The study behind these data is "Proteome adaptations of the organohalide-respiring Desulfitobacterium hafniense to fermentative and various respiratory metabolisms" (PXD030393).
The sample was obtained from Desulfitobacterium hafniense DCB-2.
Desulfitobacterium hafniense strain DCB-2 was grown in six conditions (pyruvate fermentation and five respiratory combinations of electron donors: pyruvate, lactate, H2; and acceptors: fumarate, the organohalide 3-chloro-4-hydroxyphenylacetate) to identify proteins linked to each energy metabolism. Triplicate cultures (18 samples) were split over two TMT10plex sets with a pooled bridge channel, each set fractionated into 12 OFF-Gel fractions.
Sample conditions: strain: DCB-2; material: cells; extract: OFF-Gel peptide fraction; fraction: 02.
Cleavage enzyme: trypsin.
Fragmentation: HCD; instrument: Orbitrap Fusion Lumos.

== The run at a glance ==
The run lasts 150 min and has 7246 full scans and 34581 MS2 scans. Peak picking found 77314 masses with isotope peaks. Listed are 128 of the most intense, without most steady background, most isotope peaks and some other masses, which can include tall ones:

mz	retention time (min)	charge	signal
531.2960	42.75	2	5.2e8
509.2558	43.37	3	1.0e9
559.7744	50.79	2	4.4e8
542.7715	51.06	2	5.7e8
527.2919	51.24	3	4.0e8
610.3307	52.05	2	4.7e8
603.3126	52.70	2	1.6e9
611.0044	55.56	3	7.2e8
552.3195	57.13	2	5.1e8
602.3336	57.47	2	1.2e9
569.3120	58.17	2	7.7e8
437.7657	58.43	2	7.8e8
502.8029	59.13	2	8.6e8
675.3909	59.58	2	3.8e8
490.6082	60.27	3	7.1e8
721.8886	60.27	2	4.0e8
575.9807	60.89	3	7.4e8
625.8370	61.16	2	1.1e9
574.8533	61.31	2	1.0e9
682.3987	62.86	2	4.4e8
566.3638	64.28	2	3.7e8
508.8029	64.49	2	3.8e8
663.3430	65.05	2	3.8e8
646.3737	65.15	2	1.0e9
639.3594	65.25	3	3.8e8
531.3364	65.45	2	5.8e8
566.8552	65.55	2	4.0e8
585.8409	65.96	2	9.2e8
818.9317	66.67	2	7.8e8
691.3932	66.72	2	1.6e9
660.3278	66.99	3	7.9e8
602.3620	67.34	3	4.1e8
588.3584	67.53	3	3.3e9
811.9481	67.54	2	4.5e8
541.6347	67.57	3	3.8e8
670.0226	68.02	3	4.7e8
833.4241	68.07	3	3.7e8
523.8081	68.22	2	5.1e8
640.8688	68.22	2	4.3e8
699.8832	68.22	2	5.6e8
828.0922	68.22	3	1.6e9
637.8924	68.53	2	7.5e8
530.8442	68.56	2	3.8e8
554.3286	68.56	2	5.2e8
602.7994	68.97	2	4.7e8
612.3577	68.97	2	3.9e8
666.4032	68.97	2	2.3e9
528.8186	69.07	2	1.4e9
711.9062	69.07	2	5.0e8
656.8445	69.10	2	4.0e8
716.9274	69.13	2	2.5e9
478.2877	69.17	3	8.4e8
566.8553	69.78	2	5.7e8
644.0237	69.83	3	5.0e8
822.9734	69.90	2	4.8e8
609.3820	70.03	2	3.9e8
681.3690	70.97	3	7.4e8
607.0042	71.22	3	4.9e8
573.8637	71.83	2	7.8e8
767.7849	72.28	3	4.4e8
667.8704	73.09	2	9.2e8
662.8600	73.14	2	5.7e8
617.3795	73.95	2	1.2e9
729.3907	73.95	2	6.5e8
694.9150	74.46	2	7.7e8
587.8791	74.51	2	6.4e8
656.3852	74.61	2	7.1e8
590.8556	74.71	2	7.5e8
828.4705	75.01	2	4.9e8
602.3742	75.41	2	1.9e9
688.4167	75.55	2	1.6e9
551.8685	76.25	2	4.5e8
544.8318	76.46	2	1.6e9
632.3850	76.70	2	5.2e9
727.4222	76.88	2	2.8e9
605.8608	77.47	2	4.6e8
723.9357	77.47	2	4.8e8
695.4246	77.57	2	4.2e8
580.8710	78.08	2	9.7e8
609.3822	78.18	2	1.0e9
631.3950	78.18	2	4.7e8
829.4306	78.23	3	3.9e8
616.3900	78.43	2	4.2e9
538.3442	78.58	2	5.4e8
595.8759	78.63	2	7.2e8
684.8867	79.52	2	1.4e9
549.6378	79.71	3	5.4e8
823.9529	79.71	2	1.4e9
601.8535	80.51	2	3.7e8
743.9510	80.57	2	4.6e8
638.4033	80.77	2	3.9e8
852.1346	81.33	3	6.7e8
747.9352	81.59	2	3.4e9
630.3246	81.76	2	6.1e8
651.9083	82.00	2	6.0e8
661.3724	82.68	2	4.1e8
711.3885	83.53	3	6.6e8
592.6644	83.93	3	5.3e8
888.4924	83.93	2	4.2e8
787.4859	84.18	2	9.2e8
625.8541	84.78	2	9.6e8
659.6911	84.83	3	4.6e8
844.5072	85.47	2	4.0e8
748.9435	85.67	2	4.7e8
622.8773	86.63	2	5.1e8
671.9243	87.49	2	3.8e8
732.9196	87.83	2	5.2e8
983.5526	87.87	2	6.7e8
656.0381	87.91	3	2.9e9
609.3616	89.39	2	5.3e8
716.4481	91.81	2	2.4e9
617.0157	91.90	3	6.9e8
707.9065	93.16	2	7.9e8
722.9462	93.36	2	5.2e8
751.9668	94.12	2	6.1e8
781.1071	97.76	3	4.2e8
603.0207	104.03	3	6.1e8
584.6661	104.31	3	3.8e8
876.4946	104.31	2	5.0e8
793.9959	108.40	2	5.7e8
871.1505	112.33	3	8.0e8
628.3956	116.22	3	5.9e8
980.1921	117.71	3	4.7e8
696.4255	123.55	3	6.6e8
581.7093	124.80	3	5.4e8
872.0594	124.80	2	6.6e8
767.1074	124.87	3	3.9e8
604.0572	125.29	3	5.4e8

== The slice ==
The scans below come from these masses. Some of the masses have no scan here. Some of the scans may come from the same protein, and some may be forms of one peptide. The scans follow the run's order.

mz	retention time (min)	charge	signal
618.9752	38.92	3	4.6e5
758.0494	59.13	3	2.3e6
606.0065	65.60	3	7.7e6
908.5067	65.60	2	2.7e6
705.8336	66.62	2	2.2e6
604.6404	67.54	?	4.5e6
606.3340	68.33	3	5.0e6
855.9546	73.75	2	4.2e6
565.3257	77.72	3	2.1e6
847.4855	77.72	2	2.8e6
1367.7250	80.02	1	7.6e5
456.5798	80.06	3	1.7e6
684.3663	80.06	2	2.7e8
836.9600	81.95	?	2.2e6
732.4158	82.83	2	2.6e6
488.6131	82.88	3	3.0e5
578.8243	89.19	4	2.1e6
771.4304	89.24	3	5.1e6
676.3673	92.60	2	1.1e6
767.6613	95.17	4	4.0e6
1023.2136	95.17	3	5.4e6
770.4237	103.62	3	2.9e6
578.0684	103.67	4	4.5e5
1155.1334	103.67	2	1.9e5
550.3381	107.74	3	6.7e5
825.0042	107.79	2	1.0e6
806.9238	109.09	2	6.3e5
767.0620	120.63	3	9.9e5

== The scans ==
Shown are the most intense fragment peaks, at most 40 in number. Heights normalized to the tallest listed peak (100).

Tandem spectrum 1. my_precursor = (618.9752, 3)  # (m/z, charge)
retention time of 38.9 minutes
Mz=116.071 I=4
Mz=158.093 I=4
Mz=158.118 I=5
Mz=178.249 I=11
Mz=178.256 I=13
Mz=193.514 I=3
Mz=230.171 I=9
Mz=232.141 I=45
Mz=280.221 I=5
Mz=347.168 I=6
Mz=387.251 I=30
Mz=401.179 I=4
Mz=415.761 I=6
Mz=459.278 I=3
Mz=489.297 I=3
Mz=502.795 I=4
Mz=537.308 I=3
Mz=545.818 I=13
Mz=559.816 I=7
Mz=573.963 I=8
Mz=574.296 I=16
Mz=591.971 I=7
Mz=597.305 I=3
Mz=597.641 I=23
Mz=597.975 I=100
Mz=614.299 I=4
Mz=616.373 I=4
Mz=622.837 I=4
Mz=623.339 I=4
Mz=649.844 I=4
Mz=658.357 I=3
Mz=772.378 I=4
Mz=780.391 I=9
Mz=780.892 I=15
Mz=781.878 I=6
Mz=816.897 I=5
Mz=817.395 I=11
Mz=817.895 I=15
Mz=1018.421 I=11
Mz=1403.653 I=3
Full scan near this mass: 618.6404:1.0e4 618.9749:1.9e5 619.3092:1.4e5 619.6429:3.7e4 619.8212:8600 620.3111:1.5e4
ID: [+229.1629]-K[+229.1629]ADGSSNM[+15.9949]NEDGR
Conf.: probable
From: Putative cell wall binding repeat 2-containing protein (Dhaf_2312, B8FTA9)
What each peak is:
y1-NH3	158.093
whole tag	230.171
y2	232.141
y3	347.168
b3²⁺	387.251
b4²⁺	415.761
b5²⁺	459.278
b6²⁺	502.795
b7²⁺	559.816
precursor-CH4SO³⁺	597.641
y10-CH4SO	1018.421

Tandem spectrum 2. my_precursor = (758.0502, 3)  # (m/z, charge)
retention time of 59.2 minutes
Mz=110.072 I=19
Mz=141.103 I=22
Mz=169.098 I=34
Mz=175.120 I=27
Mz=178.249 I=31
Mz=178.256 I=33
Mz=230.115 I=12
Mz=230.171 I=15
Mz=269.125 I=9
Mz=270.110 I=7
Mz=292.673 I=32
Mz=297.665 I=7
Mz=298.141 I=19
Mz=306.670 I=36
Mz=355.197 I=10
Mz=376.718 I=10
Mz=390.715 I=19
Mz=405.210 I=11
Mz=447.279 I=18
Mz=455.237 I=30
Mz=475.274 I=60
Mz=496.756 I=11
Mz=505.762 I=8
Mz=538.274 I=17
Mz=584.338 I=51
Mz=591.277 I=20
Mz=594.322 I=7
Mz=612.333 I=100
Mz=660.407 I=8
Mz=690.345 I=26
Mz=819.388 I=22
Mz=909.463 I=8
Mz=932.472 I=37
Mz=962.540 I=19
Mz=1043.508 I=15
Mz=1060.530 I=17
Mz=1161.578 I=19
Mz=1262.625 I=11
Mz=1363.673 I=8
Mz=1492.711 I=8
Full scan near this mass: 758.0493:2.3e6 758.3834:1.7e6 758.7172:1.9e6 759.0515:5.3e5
ID: [+229.1629]-TGSHPAETTTQLEVGETER
Conf.: secure
From: Putative cell wall binding repeat 2-containing protein (Dhaf_2312, B8FTA9)
What each peak is:
Imm-H	110.072
internal PA-CO	141.103
internal PA	169.098
y1	175.120
internal TQ	230.115
whole tag	230.171
b4-H2O²⁺	297.665
internal PAE	298.141
b4²⁺	306.670
b5²⁺	355.197
b6²⁺	390.715
y3	405.210
a3	447.279
b7²⁺	455.237
b3	475.274
b8-H2O²⁺	496.756
b8²⁺	505.762
a4	584.338
y5	591.277
b4-H2O	594.322
b4	612.333
y6	690.345
y7	819.388
b7	909.463
y8	932.472
y9-NH3	1043.508
y9	1060.530
y10	1161.578
y11	1262.625
y12	1363.673
y13	1492.711

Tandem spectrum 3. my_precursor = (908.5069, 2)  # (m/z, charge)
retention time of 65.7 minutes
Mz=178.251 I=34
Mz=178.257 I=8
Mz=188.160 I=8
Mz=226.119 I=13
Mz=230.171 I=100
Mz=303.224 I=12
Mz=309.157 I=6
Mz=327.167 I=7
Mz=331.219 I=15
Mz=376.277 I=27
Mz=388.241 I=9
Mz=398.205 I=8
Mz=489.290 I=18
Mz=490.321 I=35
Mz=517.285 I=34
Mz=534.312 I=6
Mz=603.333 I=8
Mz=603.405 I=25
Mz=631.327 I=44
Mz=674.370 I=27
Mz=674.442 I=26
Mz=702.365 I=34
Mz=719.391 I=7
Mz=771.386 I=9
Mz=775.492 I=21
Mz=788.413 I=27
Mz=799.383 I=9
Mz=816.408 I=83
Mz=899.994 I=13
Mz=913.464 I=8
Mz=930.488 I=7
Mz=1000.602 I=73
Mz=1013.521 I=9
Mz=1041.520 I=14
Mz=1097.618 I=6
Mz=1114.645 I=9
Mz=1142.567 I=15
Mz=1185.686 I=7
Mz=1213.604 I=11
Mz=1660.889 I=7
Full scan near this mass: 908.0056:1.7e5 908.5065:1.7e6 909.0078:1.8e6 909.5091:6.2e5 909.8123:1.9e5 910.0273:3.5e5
ID: [+229.1629]-TGENANPQTALNK[+229.1629]
Conf.: secure
From: Putative K(+)-stimulated pyrophosphate-energized sodium pump (hppA, B8FXV7)
What each peak is:
internal PQ	226.119
whole tag	230.171
a1	303.224
internal PQT-H2O	309.157
internal PQT	327.167
b1	331.219
y1	376.277
b2	388.241
internal PQTA	398.205
a3	489.290
y2	490.321
b3	517.285
a4	603.333
y3	603.405
b4	631.327
a5	674.370
y4	674.442
b5	702.365
y5	775.492
a6	788.413
b6-NH3	799.383
b6	816.408
precursor-NH3²⁺	899.994
b7	913.464
y7	1000.602
a8	1013.521
b8	1041.520
y8-NH3	1097.618
y8	1114.645
b9	1142.567
y9	1185.686
b10	1213.604

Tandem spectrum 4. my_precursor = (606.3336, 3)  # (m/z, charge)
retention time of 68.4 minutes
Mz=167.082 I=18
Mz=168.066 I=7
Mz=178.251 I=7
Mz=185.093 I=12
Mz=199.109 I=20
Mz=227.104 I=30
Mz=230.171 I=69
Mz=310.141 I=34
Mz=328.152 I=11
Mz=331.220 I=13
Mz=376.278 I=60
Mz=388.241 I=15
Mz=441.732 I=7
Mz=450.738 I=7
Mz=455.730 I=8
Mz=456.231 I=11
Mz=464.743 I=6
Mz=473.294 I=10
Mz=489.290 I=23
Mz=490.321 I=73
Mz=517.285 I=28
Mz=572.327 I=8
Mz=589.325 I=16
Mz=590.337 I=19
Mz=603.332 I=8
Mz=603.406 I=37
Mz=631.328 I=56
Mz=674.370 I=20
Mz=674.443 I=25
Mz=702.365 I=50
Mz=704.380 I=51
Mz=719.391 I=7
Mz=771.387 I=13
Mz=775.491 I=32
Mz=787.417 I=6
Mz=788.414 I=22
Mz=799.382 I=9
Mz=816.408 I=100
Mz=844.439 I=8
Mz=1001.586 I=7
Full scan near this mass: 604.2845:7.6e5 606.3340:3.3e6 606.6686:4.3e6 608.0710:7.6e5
Relative to scan 3, this peptide measures about 0.98 Da heavier. Shared peaks include scan 3's b4, b5, b6, y1, y2, y3, y4 and y5. Shifted by that mass: scan 3's y7 to 1001.586.
ID: [+229.1629]-TGENANPQ[+0.9840]TALNK[+229.1629]
Conf.: probable
From: Putative K(+)-stimulated pyrophosphate-energized sodium pump (hppA, B8FXV7)
What each peak is:
internal PQ[+0.9840]-CO	199.109
internal PQ[+0.9840]	227.104
whole tag	230.171
internal PQ[+0.9840]T-H2O	310.141
internal PQ[+0.9840]T	328.152
b1	331.220
y1	376.278
b2	388.241
y2-NH3	473.294
a3	489.290
y2	490.321
b3	517.285
a4	603.332
y3	603.406
b4	631.328
a5	674.370
y4	674.443
b5	702.365
y5	775.491
a6	788.414
b6-NH3	799.382
b6	816.408
y7	1001.586

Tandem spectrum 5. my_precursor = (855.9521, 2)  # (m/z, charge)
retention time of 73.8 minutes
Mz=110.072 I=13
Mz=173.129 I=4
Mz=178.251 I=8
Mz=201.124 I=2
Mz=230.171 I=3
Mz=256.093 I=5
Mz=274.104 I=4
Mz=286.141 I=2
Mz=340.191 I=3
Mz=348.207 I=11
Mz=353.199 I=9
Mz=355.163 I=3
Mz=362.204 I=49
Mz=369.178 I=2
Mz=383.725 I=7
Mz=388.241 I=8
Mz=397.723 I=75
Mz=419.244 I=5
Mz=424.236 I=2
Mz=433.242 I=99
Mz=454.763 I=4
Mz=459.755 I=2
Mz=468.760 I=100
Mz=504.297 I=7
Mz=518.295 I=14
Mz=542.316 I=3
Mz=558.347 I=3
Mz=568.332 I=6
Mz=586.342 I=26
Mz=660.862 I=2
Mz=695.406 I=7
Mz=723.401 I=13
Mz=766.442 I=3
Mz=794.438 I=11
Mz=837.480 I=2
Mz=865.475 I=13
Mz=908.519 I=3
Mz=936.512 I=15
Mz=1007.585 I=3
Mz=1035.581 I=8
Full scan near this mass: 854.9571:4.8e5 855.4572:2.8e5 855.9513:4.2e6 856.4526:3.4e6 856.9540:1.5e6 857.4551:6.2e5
ID: [+229.1629]-GTPTHAAAVIGDTVGD
Conf.: secure
From: Putative K(+)-stimulated pyrophosphate-energized sodium pump (hppA, B8FXV7)
What each peak is:
Imm-H	110.072
internal TV-CO	173.129
internal TV	201.124
whole tag	230.171
internal GDT-H2O	256.093
internal GDT	274.104
internal IGD	286.141
b2	388.241
b8-H2O²⁺	459.755
b8²⁺	468.760
b9²⁺	518.295
a4	558.347
b4-H2O	568.332
b4	586.342
b12²⁺	660.862
a5	695.406
b5	723.401
a6	766.442
b6	794.438
a7	837.480
b7	865.475
a8	908.519
b8	936.512
a9	1007.585
b9	1035.581

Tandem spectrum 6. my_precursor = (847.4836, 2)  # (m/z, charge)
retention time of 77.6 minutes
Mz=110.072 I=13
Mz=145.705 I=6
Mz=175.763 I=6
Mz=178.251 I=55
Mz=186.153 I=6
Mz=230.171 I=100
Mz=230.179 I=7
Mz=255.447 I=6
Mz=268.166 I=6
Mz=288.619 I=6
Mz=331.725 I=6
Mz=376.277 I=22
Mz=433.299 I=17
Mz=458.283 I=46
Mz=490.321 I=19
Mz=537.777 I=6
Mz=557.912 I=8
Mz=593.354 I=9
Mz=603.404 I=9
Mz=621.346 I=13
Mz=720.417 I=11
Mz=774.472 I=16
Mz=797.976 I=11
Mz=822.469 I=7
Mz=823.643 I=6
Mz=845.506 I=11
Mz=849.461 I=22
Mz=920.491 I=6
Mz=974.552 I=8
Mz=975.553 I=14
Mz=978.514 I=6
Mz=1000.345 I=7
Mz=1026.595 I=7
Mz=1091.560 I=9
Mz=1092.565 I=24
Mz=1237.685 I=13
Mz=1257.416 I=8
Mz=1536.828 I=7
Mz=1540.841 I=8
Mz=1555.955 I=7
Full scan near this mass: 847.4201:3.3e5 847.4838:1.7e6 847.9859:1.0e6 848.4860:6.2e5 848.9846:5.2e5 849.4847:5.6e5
ID: [+229.1629]-K[+100.0160]YVEAGNLGGK[+229.1629]
Conf.: probable
From: Putative K(+)-stimulated pyrophosphate-energized sodium pump (hppA, B8FXV7)
What each peak is:
whole tag	230.171
y1	376.277
y2	433.299
b1	458.283
y3	490.321
b7-NH3²⁺	537.777
a2	593.354
y4	603.404
b2	621.346
b3	720.417
y6	774.472
y7	845.506
b4	849.461
b5	920.491
y8	974.552
b7	1091.560

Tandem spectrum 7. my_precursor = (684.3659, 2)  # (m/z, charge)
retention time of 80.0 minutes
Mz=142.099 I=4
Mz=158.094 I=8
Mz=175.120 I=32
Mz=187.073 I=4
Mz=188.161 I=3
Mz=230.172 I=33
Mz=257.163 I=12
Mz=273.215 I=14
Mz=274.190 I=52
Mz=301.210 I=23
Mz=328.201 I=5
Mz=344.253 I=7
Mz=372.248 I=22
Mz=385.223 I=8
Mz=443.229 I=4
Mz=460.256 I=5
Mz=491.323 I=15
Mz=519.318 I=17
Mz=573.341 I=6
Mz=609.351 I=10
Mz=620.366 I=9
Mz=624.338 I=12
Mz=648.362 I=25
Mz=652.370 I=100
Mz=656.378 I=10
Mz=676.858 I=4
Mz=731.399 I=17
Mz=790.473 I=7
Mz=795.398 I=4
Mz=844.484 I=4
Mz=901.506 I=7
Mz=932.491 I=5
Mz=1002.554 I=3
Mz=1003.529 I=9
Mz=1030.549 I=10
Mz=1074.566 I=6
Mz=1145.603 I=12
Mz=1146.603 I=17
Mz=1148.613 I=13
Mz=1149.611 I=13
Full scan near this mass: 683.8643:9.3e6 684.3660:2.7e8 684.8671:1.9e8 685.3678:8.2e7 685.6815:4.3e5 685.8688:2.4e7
ID: [+229.1629]-AAFEM[+15.9949]IGEVR
Conf.: secure
From: Putative K(+)-stimulated pyrophosphate-energized sodium pump (hppA, B8FXV7)
What each peak is:
y1-NH3	158.094
y1	175.120
internal GE	187.073
whole tag	230.172
y2-NH3	257.163
a1	273.215
y2	274.190
b1	301.210
a2	344.253
b2	372.248
y3-H2O	385.223
y4-NH3	443.229
y4	460.256
a3	491.323
b3	519.318
y5	573.341
a4	620.366
b4	648.362
precursor-CH4SO²⁺	652.370
y6-CH4SO	656.378
b5-CH4SO	731.399
b5	795.398
b6-CH4SO	844.484
b7-CH4SO	901.506
y8-CH4SO	932.491
y9-CH4SO	1003.529
b8-CH4SO	1030.549

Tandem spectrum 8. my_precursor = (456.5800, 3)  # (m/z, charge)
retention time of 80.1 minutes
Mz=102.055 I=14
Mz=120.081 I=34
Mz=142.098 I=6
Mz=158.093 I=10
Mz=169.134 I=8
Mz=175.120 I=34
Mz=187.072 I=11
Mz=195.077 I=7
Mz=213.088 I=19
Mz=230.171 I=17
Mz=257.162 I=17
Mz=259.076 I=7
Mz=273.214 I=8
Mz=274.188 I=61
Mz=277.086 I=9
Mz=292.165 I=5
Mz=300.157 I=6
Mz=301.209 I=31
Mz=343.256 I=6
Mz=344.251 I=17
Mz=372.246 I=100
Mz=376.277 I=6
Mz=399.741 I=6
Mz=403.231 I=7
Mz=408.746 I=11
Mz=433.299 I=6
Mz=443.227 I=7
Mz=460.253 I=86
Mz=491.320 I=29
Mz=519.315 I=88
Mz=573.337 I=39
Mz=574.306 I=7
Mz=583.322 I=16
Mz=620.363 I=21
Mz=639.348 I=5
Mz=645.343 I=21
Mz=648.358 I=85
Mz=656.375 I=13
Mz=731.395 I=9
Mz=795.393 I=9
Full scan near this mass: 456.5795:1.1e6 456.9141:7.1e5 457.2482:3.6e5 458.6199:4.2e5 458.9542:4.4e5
The same neutral mass as scan 7, in a different charge state and at about the same time. Shared peaks include scan 7's b2, b3, b4, b5, y1, y2, y4 and y5.
ID: [+229.1629]-AAFEM[+15.9949]IGEVR
Conf.: secure
From: Putative K(+)-stimulated pyrophosphate-energized sodium pump (hppA, B8FXV7)
What each peak is:
Imm-E	102.055
Imm-F	120.081
y1-NH3	158.093
y1	175.120
internal GE	187.072
whole tag	230.171
y2-NH3	257.162
internal EM[+15.9949]-H2O	259.076
a1	273.214
y2	274.188
internal EM[+15.9949]	277.086
internal IGE	300.157
b1	301.209
a2	344.251
b2	372.246
y3	403.231
y4-NH3	443.227
y4	460.253
a3	491.320
b3	519.315
y5	573.337
a4	620.363
b4	648.358
y6-CH4SO	656.375
b5-CH4SO	731.395
b5	795.393

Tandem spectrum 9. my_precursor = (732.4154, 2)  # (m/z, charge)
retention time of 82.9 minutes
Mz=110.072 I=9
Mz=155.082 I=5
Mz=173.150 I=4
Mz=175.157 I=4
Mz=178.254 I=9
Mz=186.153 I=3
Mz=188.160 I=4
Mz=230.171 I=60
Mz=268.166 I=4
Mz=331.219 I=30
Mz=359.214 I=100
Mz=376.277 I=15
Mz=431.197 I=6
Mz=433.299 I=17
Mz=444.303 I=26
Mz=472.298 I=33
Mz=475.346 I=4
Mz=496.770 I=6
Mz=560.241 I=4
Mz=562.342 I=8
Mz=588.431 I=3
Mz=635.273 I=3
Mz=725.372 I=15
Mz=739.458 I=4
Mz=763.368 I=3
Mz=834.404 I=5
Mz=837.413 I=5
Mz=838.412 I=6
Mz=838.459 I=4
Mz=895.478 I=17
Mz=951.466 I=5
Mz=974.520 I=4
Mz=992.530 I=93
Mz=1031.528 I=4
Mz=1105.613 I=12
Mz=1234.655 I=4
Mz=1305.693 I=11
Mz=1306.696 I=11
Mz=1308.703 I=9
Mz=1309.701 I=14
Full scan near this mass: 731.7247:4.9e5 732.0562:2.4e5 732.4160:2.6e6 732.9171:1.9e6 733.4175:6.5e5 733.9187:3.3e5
ID: [+229.1629]-EIPGLM[+31.9898]EGK[+229.1629]
Conf.: probable
From: Putative K(+)-stimulated pyrophosphate-energized sodium pump (hppA, B8FXV7)
What each peak is:
internal PG	155.082
whole tag	230.171
internal IPG	268.166
a1	331.219
b1	359.214
y1	376.277
internal PGLM[+31.9898]	431.197
y2	433.299
a2	444.303
b2	472.298
y7²⁺	496.770
internal PGLM[+31.9898]E	560.241
y3	562.342
y4	725.372
b5	739.458
y5	838.459
y6	895.478
y7-H2O	974.520
y7	992.530
b7	1031.528
y8	1105.613

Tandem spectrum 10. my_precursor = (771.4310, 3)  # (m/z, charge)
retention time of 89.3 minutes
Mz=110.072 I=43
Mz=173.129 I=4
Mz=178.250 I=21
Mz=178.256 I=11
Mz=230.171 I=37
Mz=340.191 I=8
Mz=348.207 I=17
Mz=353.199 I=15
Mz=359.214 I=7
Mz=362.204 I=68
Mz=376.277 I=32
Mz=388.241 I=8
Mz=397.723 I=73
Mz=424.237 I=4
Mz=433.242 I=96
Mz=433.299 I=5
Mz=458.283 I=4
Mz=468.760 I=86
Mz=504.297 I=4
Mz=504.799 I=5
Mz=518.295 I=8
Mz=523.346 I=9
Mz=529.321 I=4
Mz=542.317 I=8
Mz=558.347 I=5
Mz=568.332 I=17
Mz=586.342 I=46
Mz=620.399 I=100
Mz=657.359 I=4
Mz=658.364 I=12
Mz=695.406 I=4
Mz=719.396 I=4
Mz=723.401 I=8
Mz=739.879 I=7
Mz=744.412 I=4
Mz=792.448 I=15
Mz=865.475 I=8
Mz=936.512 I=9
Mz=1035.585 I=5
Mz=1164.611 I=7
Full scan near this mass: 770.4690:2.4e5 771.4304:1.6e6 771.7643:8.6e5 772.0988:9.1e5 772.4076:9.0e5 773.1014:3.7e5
Against scan 5, this peptide measures about 601.38 Da heavier. The peaks in common include that scan's b2, b4, b5, b7, b8, b8²⁺, b9 and b9²⁺.
ID: [+229.1629]-GTPTHAAAVIGDTVGDPFK[+229.1629]
Conf.: secure
From: Putative K(+)-stimulated pyrophosphate-energized sodium pump (hppA, B8FXV7)
What each peak is:
Imm-H	110.072
whole tag	230.171
b5-H2O²⁺	353.199
y4-H2O²⁺	359.214
b5²⁺	362.204
y1	376.277
b2	388.241
b6²⁺	397.723
b7-H2O²⁺	424.237
b7²⁺	433.242
b8²⁺	468.760
b9²⁺	518.295
y2	523.346
a4	558.347
b4-H2O	568.332
b4	586.342
y3	620.399
a5	695.406
b5	723.401
y5	792.448
b7	865.475
b8	936.512
b9	1035.585
y9	1164.611

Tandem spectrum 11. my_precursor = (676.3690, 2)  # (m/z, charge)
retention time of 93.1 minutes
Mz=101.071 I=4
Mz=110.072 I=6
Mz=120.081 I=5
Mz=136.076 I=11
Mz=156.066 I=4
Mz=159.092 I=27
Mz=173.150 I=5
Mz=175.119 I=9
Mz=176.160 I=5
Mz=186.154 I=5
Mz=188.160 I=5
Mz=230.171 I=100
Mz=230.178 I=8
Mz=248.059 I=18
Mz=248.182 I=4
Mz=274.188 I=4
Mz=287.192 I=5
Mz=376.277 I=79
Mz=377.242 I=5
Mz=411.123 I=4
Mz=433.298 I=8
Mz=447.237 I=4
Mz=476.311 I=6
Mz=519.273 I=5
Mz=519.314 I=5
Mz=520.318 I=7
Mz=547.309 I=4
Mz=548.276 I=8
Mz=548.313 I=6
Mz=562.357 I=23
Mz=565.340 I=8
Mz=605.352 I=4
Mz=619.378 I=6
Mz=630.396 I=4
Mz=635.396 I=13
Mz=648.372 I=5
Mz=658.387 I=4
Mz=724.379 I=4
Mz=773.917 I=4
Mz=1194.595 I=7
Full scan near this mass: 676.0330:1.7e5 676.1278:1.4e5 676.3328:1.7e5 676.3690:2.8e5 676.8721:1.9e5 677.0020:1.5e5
Against scan 7, this peptide measures about 15.99 Da lighter. The peaks in common include scan 7's b3, y1 and y2.
ID: [+229.1629]-AAFEMIGEVR
Conf.: probable
From: Putative K(+)-stimulated pyrophosphate-energized sodium pump (hppA, B8FXV7)
What each peak is:
Imm-F	120.081
y1	175.119
whole tag	230.171
y2	274.188
b3	519.314

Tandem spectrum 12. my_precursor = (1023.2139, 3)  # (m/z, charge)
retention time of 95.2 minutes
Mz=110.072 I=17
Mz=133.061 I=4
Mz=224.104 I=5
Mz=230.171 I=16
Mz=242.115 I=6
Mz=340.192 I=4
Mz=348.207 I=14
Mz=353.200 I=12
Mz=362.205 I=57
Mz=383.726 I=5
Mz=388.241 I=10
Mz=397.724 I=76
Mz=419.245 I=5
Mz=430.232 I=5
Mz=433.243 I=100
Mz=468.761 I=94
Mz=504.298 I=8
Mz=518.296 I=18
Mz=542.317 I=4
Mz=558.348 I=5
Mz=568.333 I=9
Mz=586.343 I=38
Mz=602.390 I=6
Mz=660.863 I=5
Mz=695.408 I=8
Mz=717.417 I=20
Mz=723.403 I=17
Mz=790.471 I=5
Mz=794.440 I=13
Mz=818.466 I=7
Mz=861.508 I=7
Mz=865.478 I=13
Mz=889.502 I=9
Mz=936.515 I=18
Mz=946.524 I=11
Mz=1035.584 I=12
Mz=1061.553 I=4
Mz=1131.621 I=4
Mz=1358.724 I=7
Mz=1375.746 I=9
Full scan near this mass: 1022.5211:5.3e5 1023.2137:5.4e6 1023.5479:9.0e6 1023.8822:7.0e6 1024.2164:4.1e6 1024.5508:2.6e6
Relative to scan 10, this peptide measures about 755.35 Da heavier. Shared peaks include scan 10's b5²⁺, b6²⁺, b7, b7²⁺, b8, b8²⁺, b9 and b9²⁺. Moved by the same mass: that scan's y1 to 1131.621 (y9 here), y3 to 1375.746 (y11 here).
ID: [+229.1629]-GTPTHAAAVIGDTVGDPFK[+229.1629]DTAGPSLN
Conf.: probable
From: Putative K(+)-stimulated pyrophosphate-energized sodium pump (hppA, B8FXV7)
What each peak is:
Imm-H	110.072
y1	133.061
internal GPS-H2O	224.104
whole tag	230.171
internal GPS	242.115
b5-H2O²⁺	353.200
b5²⁺	362.205
b2	388.241
b6²⁺	397.724
y4	430.232
b7²⁺	433.243
b8²⁺	468.761
b9²⁺	518.296
a4	558.348
b4-H2O	568.333
b4	586.343
internal PFK[+229.1629]	602.390
b12²⁺	660.863
a5	695.408
internal DPFK[+229.1629]	717.417
b5	723.403
b6	794.440
internal PFK[+229.1629]DT	818.466
b7	865.478
internal PFK[+229.1629]DTA	889.502
b8	936.515
b9	1035.584
y9	1131.621
y11-NH3	1358.724
y11	1375.746

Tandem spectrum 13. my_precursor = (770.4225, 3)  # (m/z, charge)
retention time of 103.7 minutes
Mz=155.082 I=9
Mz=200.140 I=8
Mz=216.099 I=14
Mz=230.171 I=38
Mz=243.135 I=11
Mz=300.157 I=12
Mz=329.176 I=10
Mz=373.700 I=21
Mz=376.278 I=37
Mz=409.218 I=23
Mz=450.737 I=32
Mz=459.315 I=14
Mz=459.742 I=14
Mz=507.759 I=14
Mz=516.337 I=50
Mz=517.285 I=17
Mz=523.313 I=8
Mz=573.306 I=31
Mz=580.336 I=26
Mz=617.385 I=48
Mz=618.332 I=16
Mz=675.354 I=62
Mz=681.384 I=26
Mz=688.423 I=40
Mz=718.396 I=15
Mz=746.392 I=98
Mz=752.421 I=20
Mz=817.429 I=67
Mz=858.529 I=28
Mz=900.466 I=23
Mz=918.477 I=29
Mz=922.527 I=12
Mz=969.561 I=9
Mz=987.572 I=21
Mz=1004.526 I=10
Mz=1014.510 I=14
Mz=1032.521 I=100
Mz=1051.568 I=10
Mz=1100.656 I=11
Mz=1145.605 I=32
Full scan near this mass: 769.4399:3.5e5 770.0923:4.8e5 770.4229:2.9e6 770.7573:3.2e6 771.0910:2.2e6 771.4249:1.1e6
ID: [+229.1629]-ASETGAATNIIQ[+0.9840]GLATGM[+15.9949]K[+229.1629]
Conf.: secure
From: Putative K(+)-stimulated pyrophosphate-energized sodium pump (hppA, B8FXV7)
What each peak is:
internal TN	216.099
whole tag	230.171
internal IQ[+0.9840]	243.135
internal IQ[+0.9840]G	300.157
y1	376.278
y2-CH4SO	459.315
y3-CH4SO	516.337
b3	517.285
y2	523.313
y3	580.336
y4-CH4SO	617.385
b4	618.332
b5	675.354
y4	681.384
y5-CH4SO	688.423
a6	718.396
b6	746.392
y5	752.421
b7	817.429
y7-CH4SO	858.529
b8-H2O	900.466
b8	918.477
y7	922.527
y8-CH4SO	987.572
a9	1004.526
b9-H2O	1014.510
b9	1032.521
y8	1051.568
y9-CH4SO	1100.656
b10	1145.605

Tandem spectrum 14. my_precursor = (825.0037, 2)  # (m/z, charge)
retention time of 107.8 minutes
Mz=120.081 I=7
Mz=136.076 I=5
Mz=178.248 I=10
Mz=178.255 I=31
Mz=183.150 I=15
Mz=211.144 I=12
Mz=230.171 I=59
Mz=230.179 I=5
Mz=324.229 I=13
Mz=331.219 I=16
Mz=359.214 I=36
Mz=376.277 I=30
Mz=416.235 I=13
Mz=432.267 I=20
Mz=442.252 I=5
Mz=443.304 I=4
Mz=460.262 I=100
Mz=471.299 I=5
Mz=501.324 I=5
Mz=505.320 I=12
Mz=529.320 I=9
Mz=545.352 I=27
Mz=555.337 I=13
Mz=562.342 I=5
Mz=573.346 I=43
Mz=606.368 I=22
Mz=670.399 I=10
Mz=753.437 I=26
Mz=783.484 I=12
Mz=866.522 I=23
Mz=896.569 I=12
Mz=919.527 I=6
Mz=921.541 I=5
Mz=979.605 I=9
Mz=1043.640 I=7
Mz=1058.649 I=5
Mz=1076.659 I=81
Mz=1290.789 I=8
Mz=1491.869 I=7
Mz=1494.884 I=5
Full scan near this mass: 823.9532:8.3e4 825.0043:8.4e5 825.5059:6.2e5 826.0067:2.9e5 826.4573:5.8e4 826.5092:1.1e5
ID: [+229.1629]-ETIPILFTEK[+229.1629]
Conf.: secure
From: Putative cell wall binding repeat 2-containing protein (Dhaf_2312, B8FTA9)
What each peak is:
Imm-F	120.081
internal IP-CO	183.150
internal IP	211.144
whole tag	230.171
internal IPI	324.229
a1	331.219
b1	359.214
y1	376.277
a2	432.267
b2-H2O	442.252
b2	460.262
internal PILF	471.299
y2	505.320
a3	545.352
b3-H2O	555.337
b3	573.346
y3	606.368
b4	670.399
y4	753.437
b5	783.484
y5	866.522
b6	896.569
y6	979.605
b7	1043.640
y7-H2O	1058.649
y7	1076.659
y9	1290.789

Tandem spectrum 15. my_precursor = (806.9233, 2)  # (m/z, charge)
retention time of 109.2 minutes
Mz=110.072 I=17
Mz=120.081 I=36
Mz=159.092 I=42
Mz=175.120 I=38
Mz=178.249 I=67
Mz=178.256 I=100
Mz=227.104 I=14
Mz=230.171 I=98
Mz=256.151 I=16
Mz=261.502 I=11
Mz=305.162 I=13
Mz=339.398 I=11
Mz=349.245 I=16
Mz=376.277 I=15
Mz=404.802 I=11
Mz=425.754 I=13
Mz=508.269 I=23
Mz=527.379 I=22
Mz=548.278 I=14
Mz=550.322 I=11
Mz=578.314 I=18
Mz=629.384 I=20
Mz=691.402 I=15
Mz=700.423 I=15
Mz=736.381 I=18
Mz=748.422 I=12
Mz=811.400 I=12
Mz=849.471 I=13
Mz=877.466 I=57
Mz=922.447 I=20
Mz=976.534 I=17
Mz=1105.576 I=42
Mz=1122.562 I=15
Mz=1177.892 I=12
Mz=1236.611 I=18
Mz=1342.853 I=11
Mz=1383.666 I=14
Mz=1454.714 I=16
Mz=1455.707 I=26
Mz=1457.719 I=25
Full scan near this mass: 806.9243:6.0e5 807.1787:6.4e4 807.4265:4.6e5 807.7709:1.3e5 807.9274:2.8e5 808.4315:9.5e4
ID: [+229.1629]-FNSLGEVEWFR
Conf.: secure
From: Putative cell wall binding repeat 2-containing protein (Dhaf_2312, B8FTA9)
What each peak is:
Imm-F	120.081
Imm-W	159.092
y1	175.120
whole tag	230.171
y2-NH3	305.162
a1	349.245
y3	508.269
a3	550.322
b3	578.314
b4	691.402
y5	736.381
b5	748.422
a6	849.471
b6	877.466
y7	922.447
b7	976.534
b8	1105.576
y9	1122.562
y10	1236.611

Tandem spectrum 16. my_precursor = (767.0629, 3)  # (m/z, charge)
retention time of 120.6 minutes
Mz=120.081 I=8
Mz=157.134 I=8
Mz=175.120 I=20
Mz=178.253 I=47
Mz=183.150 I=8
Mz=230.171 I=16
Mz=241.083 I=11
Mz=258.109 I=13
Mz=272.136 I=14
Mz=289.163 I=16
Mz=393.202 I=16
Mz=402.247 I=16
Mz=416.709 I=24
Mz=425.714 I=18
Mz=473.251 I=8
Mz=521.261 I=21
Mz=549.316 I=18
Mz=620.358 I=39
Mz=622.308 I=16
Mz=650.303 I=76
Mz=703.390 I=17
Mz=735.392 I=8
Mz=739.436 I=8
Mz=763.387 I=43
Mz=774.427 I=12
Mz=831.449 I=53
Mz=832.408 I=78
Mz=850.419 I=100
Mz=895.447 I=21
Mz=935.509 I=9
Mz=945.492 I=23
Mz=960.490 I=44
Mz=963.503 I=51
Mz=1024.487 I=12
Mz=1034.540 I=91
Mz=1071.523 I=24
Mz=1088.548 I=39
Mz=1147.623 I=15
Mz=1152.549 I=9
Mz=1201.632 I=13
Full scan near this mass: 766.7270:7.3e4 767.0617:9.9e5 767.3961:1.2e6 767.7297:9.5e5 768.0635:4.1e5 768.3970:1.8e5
ID: [+229.1629]-M[+31.9898]QEISLAIQEGAM[+15.9949]AFLNR
Conf.: probable
From: Putative K(+)-stimulated pyrophosphate-energized sodium pump (hppA, B8FXV7)
What each peak is:
Imm-F	120.081
y1	175.120
whole tag	230.171
internal QE	258.109
y2-NH3	272.136
y2	289.163
b1	393.202
y3	402.247
b2	521.261
y4	549.316
y5	620.358
a3	622.308
b3	650.303
y6-CH4SO	703.390
a4	735.392
b4	763.387
y7-CH4SO	774.427
y8-CH4SO	831.449
b5-H2O	832.408
b5	850.419
y8	895.447
a6	935.509
b6-H2O	945.492
y9-CH4SO	960.490
b6	963.503
y9	1024.487
b7	1034.540
y10-CH4SO	1088.548
b8	1147.623
y10	1152.549
y11-CH4SO	1201.632

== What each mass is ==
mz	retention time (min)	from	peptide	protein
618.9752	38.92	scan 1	[+229.1629]-K[+229.1629]ADGSSNM[+15.9949]NEDGR	Putative cell wall binding repeat 2-containing protein (B8FTA9)
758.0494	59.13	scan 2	[+229.1629]-TGSHPAETTTQLEVGETER	Putative cell wall binding repeat 2-containing protein (B8FTA9)
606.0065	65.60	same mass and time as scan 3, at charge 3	[+229.1629]-TGENANPQTALNK[+229.1629]	hppA
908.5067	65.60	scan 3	[+229.1629]-TGENANPQTALNK[+229.1629]	hppA
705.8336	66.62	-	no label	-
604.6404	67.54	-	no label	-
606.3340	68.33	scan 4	[+229.1629]-TGENANPQ[+0.9840]TALNK[+229.1629]	hppA
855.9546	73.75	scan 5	[+229.1629]-GTPTHAAAVIGDTVGD	hppA
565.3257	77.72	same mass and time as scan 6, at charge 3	[+229.1629]-K[+100.0160]YVEAGNLGGK[+229.1629]	hppA
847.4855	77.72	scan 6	[+229.1629]-K[+100.0160]YVEAGNLGGK[+229.1629]	hppA
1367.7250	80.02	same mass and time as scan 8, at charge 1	[+229.1629]-AAFEM[+15.9949]IGEVR	hppA
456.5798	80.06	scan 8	[+229.1629]-AAFEM[+15.9949]IGEVR	hppA
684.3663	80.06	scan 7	[+229.1629]-AAFEM[+15.9949]IGEVR	hppA
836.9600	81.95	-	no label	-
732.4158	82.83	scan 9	[+229.1629]-EIPGLM[+31.9898]EGK[+229.1629]	hppA
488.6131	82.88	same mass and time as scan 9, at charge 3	[+229.1629]-EIPGLM[+31.9898]EGK[+229.1629]	hppA
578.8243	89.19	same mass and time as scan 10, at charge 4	[+229.1629]-GTPTHAAAVIGDTVGDPFK[+229.1629]	hppA
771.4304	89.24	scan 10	[+229.1629]-GTPTHAAAVIGDTVGDPFK[+229.1629]	hppA
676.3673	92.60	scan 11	[+229.1629]-AAFEMIGEVR	hppA
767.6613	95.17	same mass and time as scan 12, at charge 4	[+229.1629]-GTPTHAAAVIGDTVGDPFK[+229.1629]DTAGPSLN	hppA
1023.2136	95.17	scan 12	[+229.1629]-GTPTHAAAVIGDTVGDPFK[+229.1629]DTAGPSLN	hppA
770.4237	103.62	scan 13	[+229.1629]-ASETGAATNIIQ[+0.9840]GLATGM[+15.9949]K[+229.1629]	hppA
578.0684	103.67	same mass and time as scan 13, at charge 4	[+229.1629]-ASETGAATNIIQ[+0.9840]GLATGM[+15.9949]K[+229.1629]	hppA
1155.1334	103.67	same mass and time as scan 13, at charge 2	[+229.1629]-ASETGAATNIIQ[+0.9840]GLATGM[+15.9949]K[+229.1629]	hppA
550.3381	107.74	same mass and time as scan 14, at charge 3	[+229.1629]-ETIPILFTEK[+229.1629]	Putative cell wall binding repeat 2-containing protein (B8FTA9)
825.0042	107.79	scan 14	[+229.1629]-ETIPILFTEK[+229.1629]	Putative cell wall binding repeat 2-containing protein (B8FTA9)
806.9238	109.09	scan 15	[+229.1629]-FNSLGEVEWFR	Putative cell wall binding repeat 2-containing protein (B8FTA9)
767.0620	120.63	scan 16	[+229.1629]-M[+31.9898]QEISLAIQEGAM[+15.9949]AFLNR	hppA

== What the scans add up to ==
- Scans 1, 2, 14 and 15: 4 peptides of Putative cell wall binding repeat 2-containing protein (Dhaf_2312, B8FTA9). These scans cover residues 159-169, 330-342, 461-479 and 624-633 of its 769 residues.
- Scans 3, 4, 5, 6, 7, 8, 9, 10, 11, 12, 13 and 16: 9 peptides of Putative K(+)-stimulated pyrophosphate-energized sodium pump (hppA, B8FXV7). These scans cover residues 38-55, 275-287, 360-378, 521-530, 535-543 and 616-653 of its 671 residues.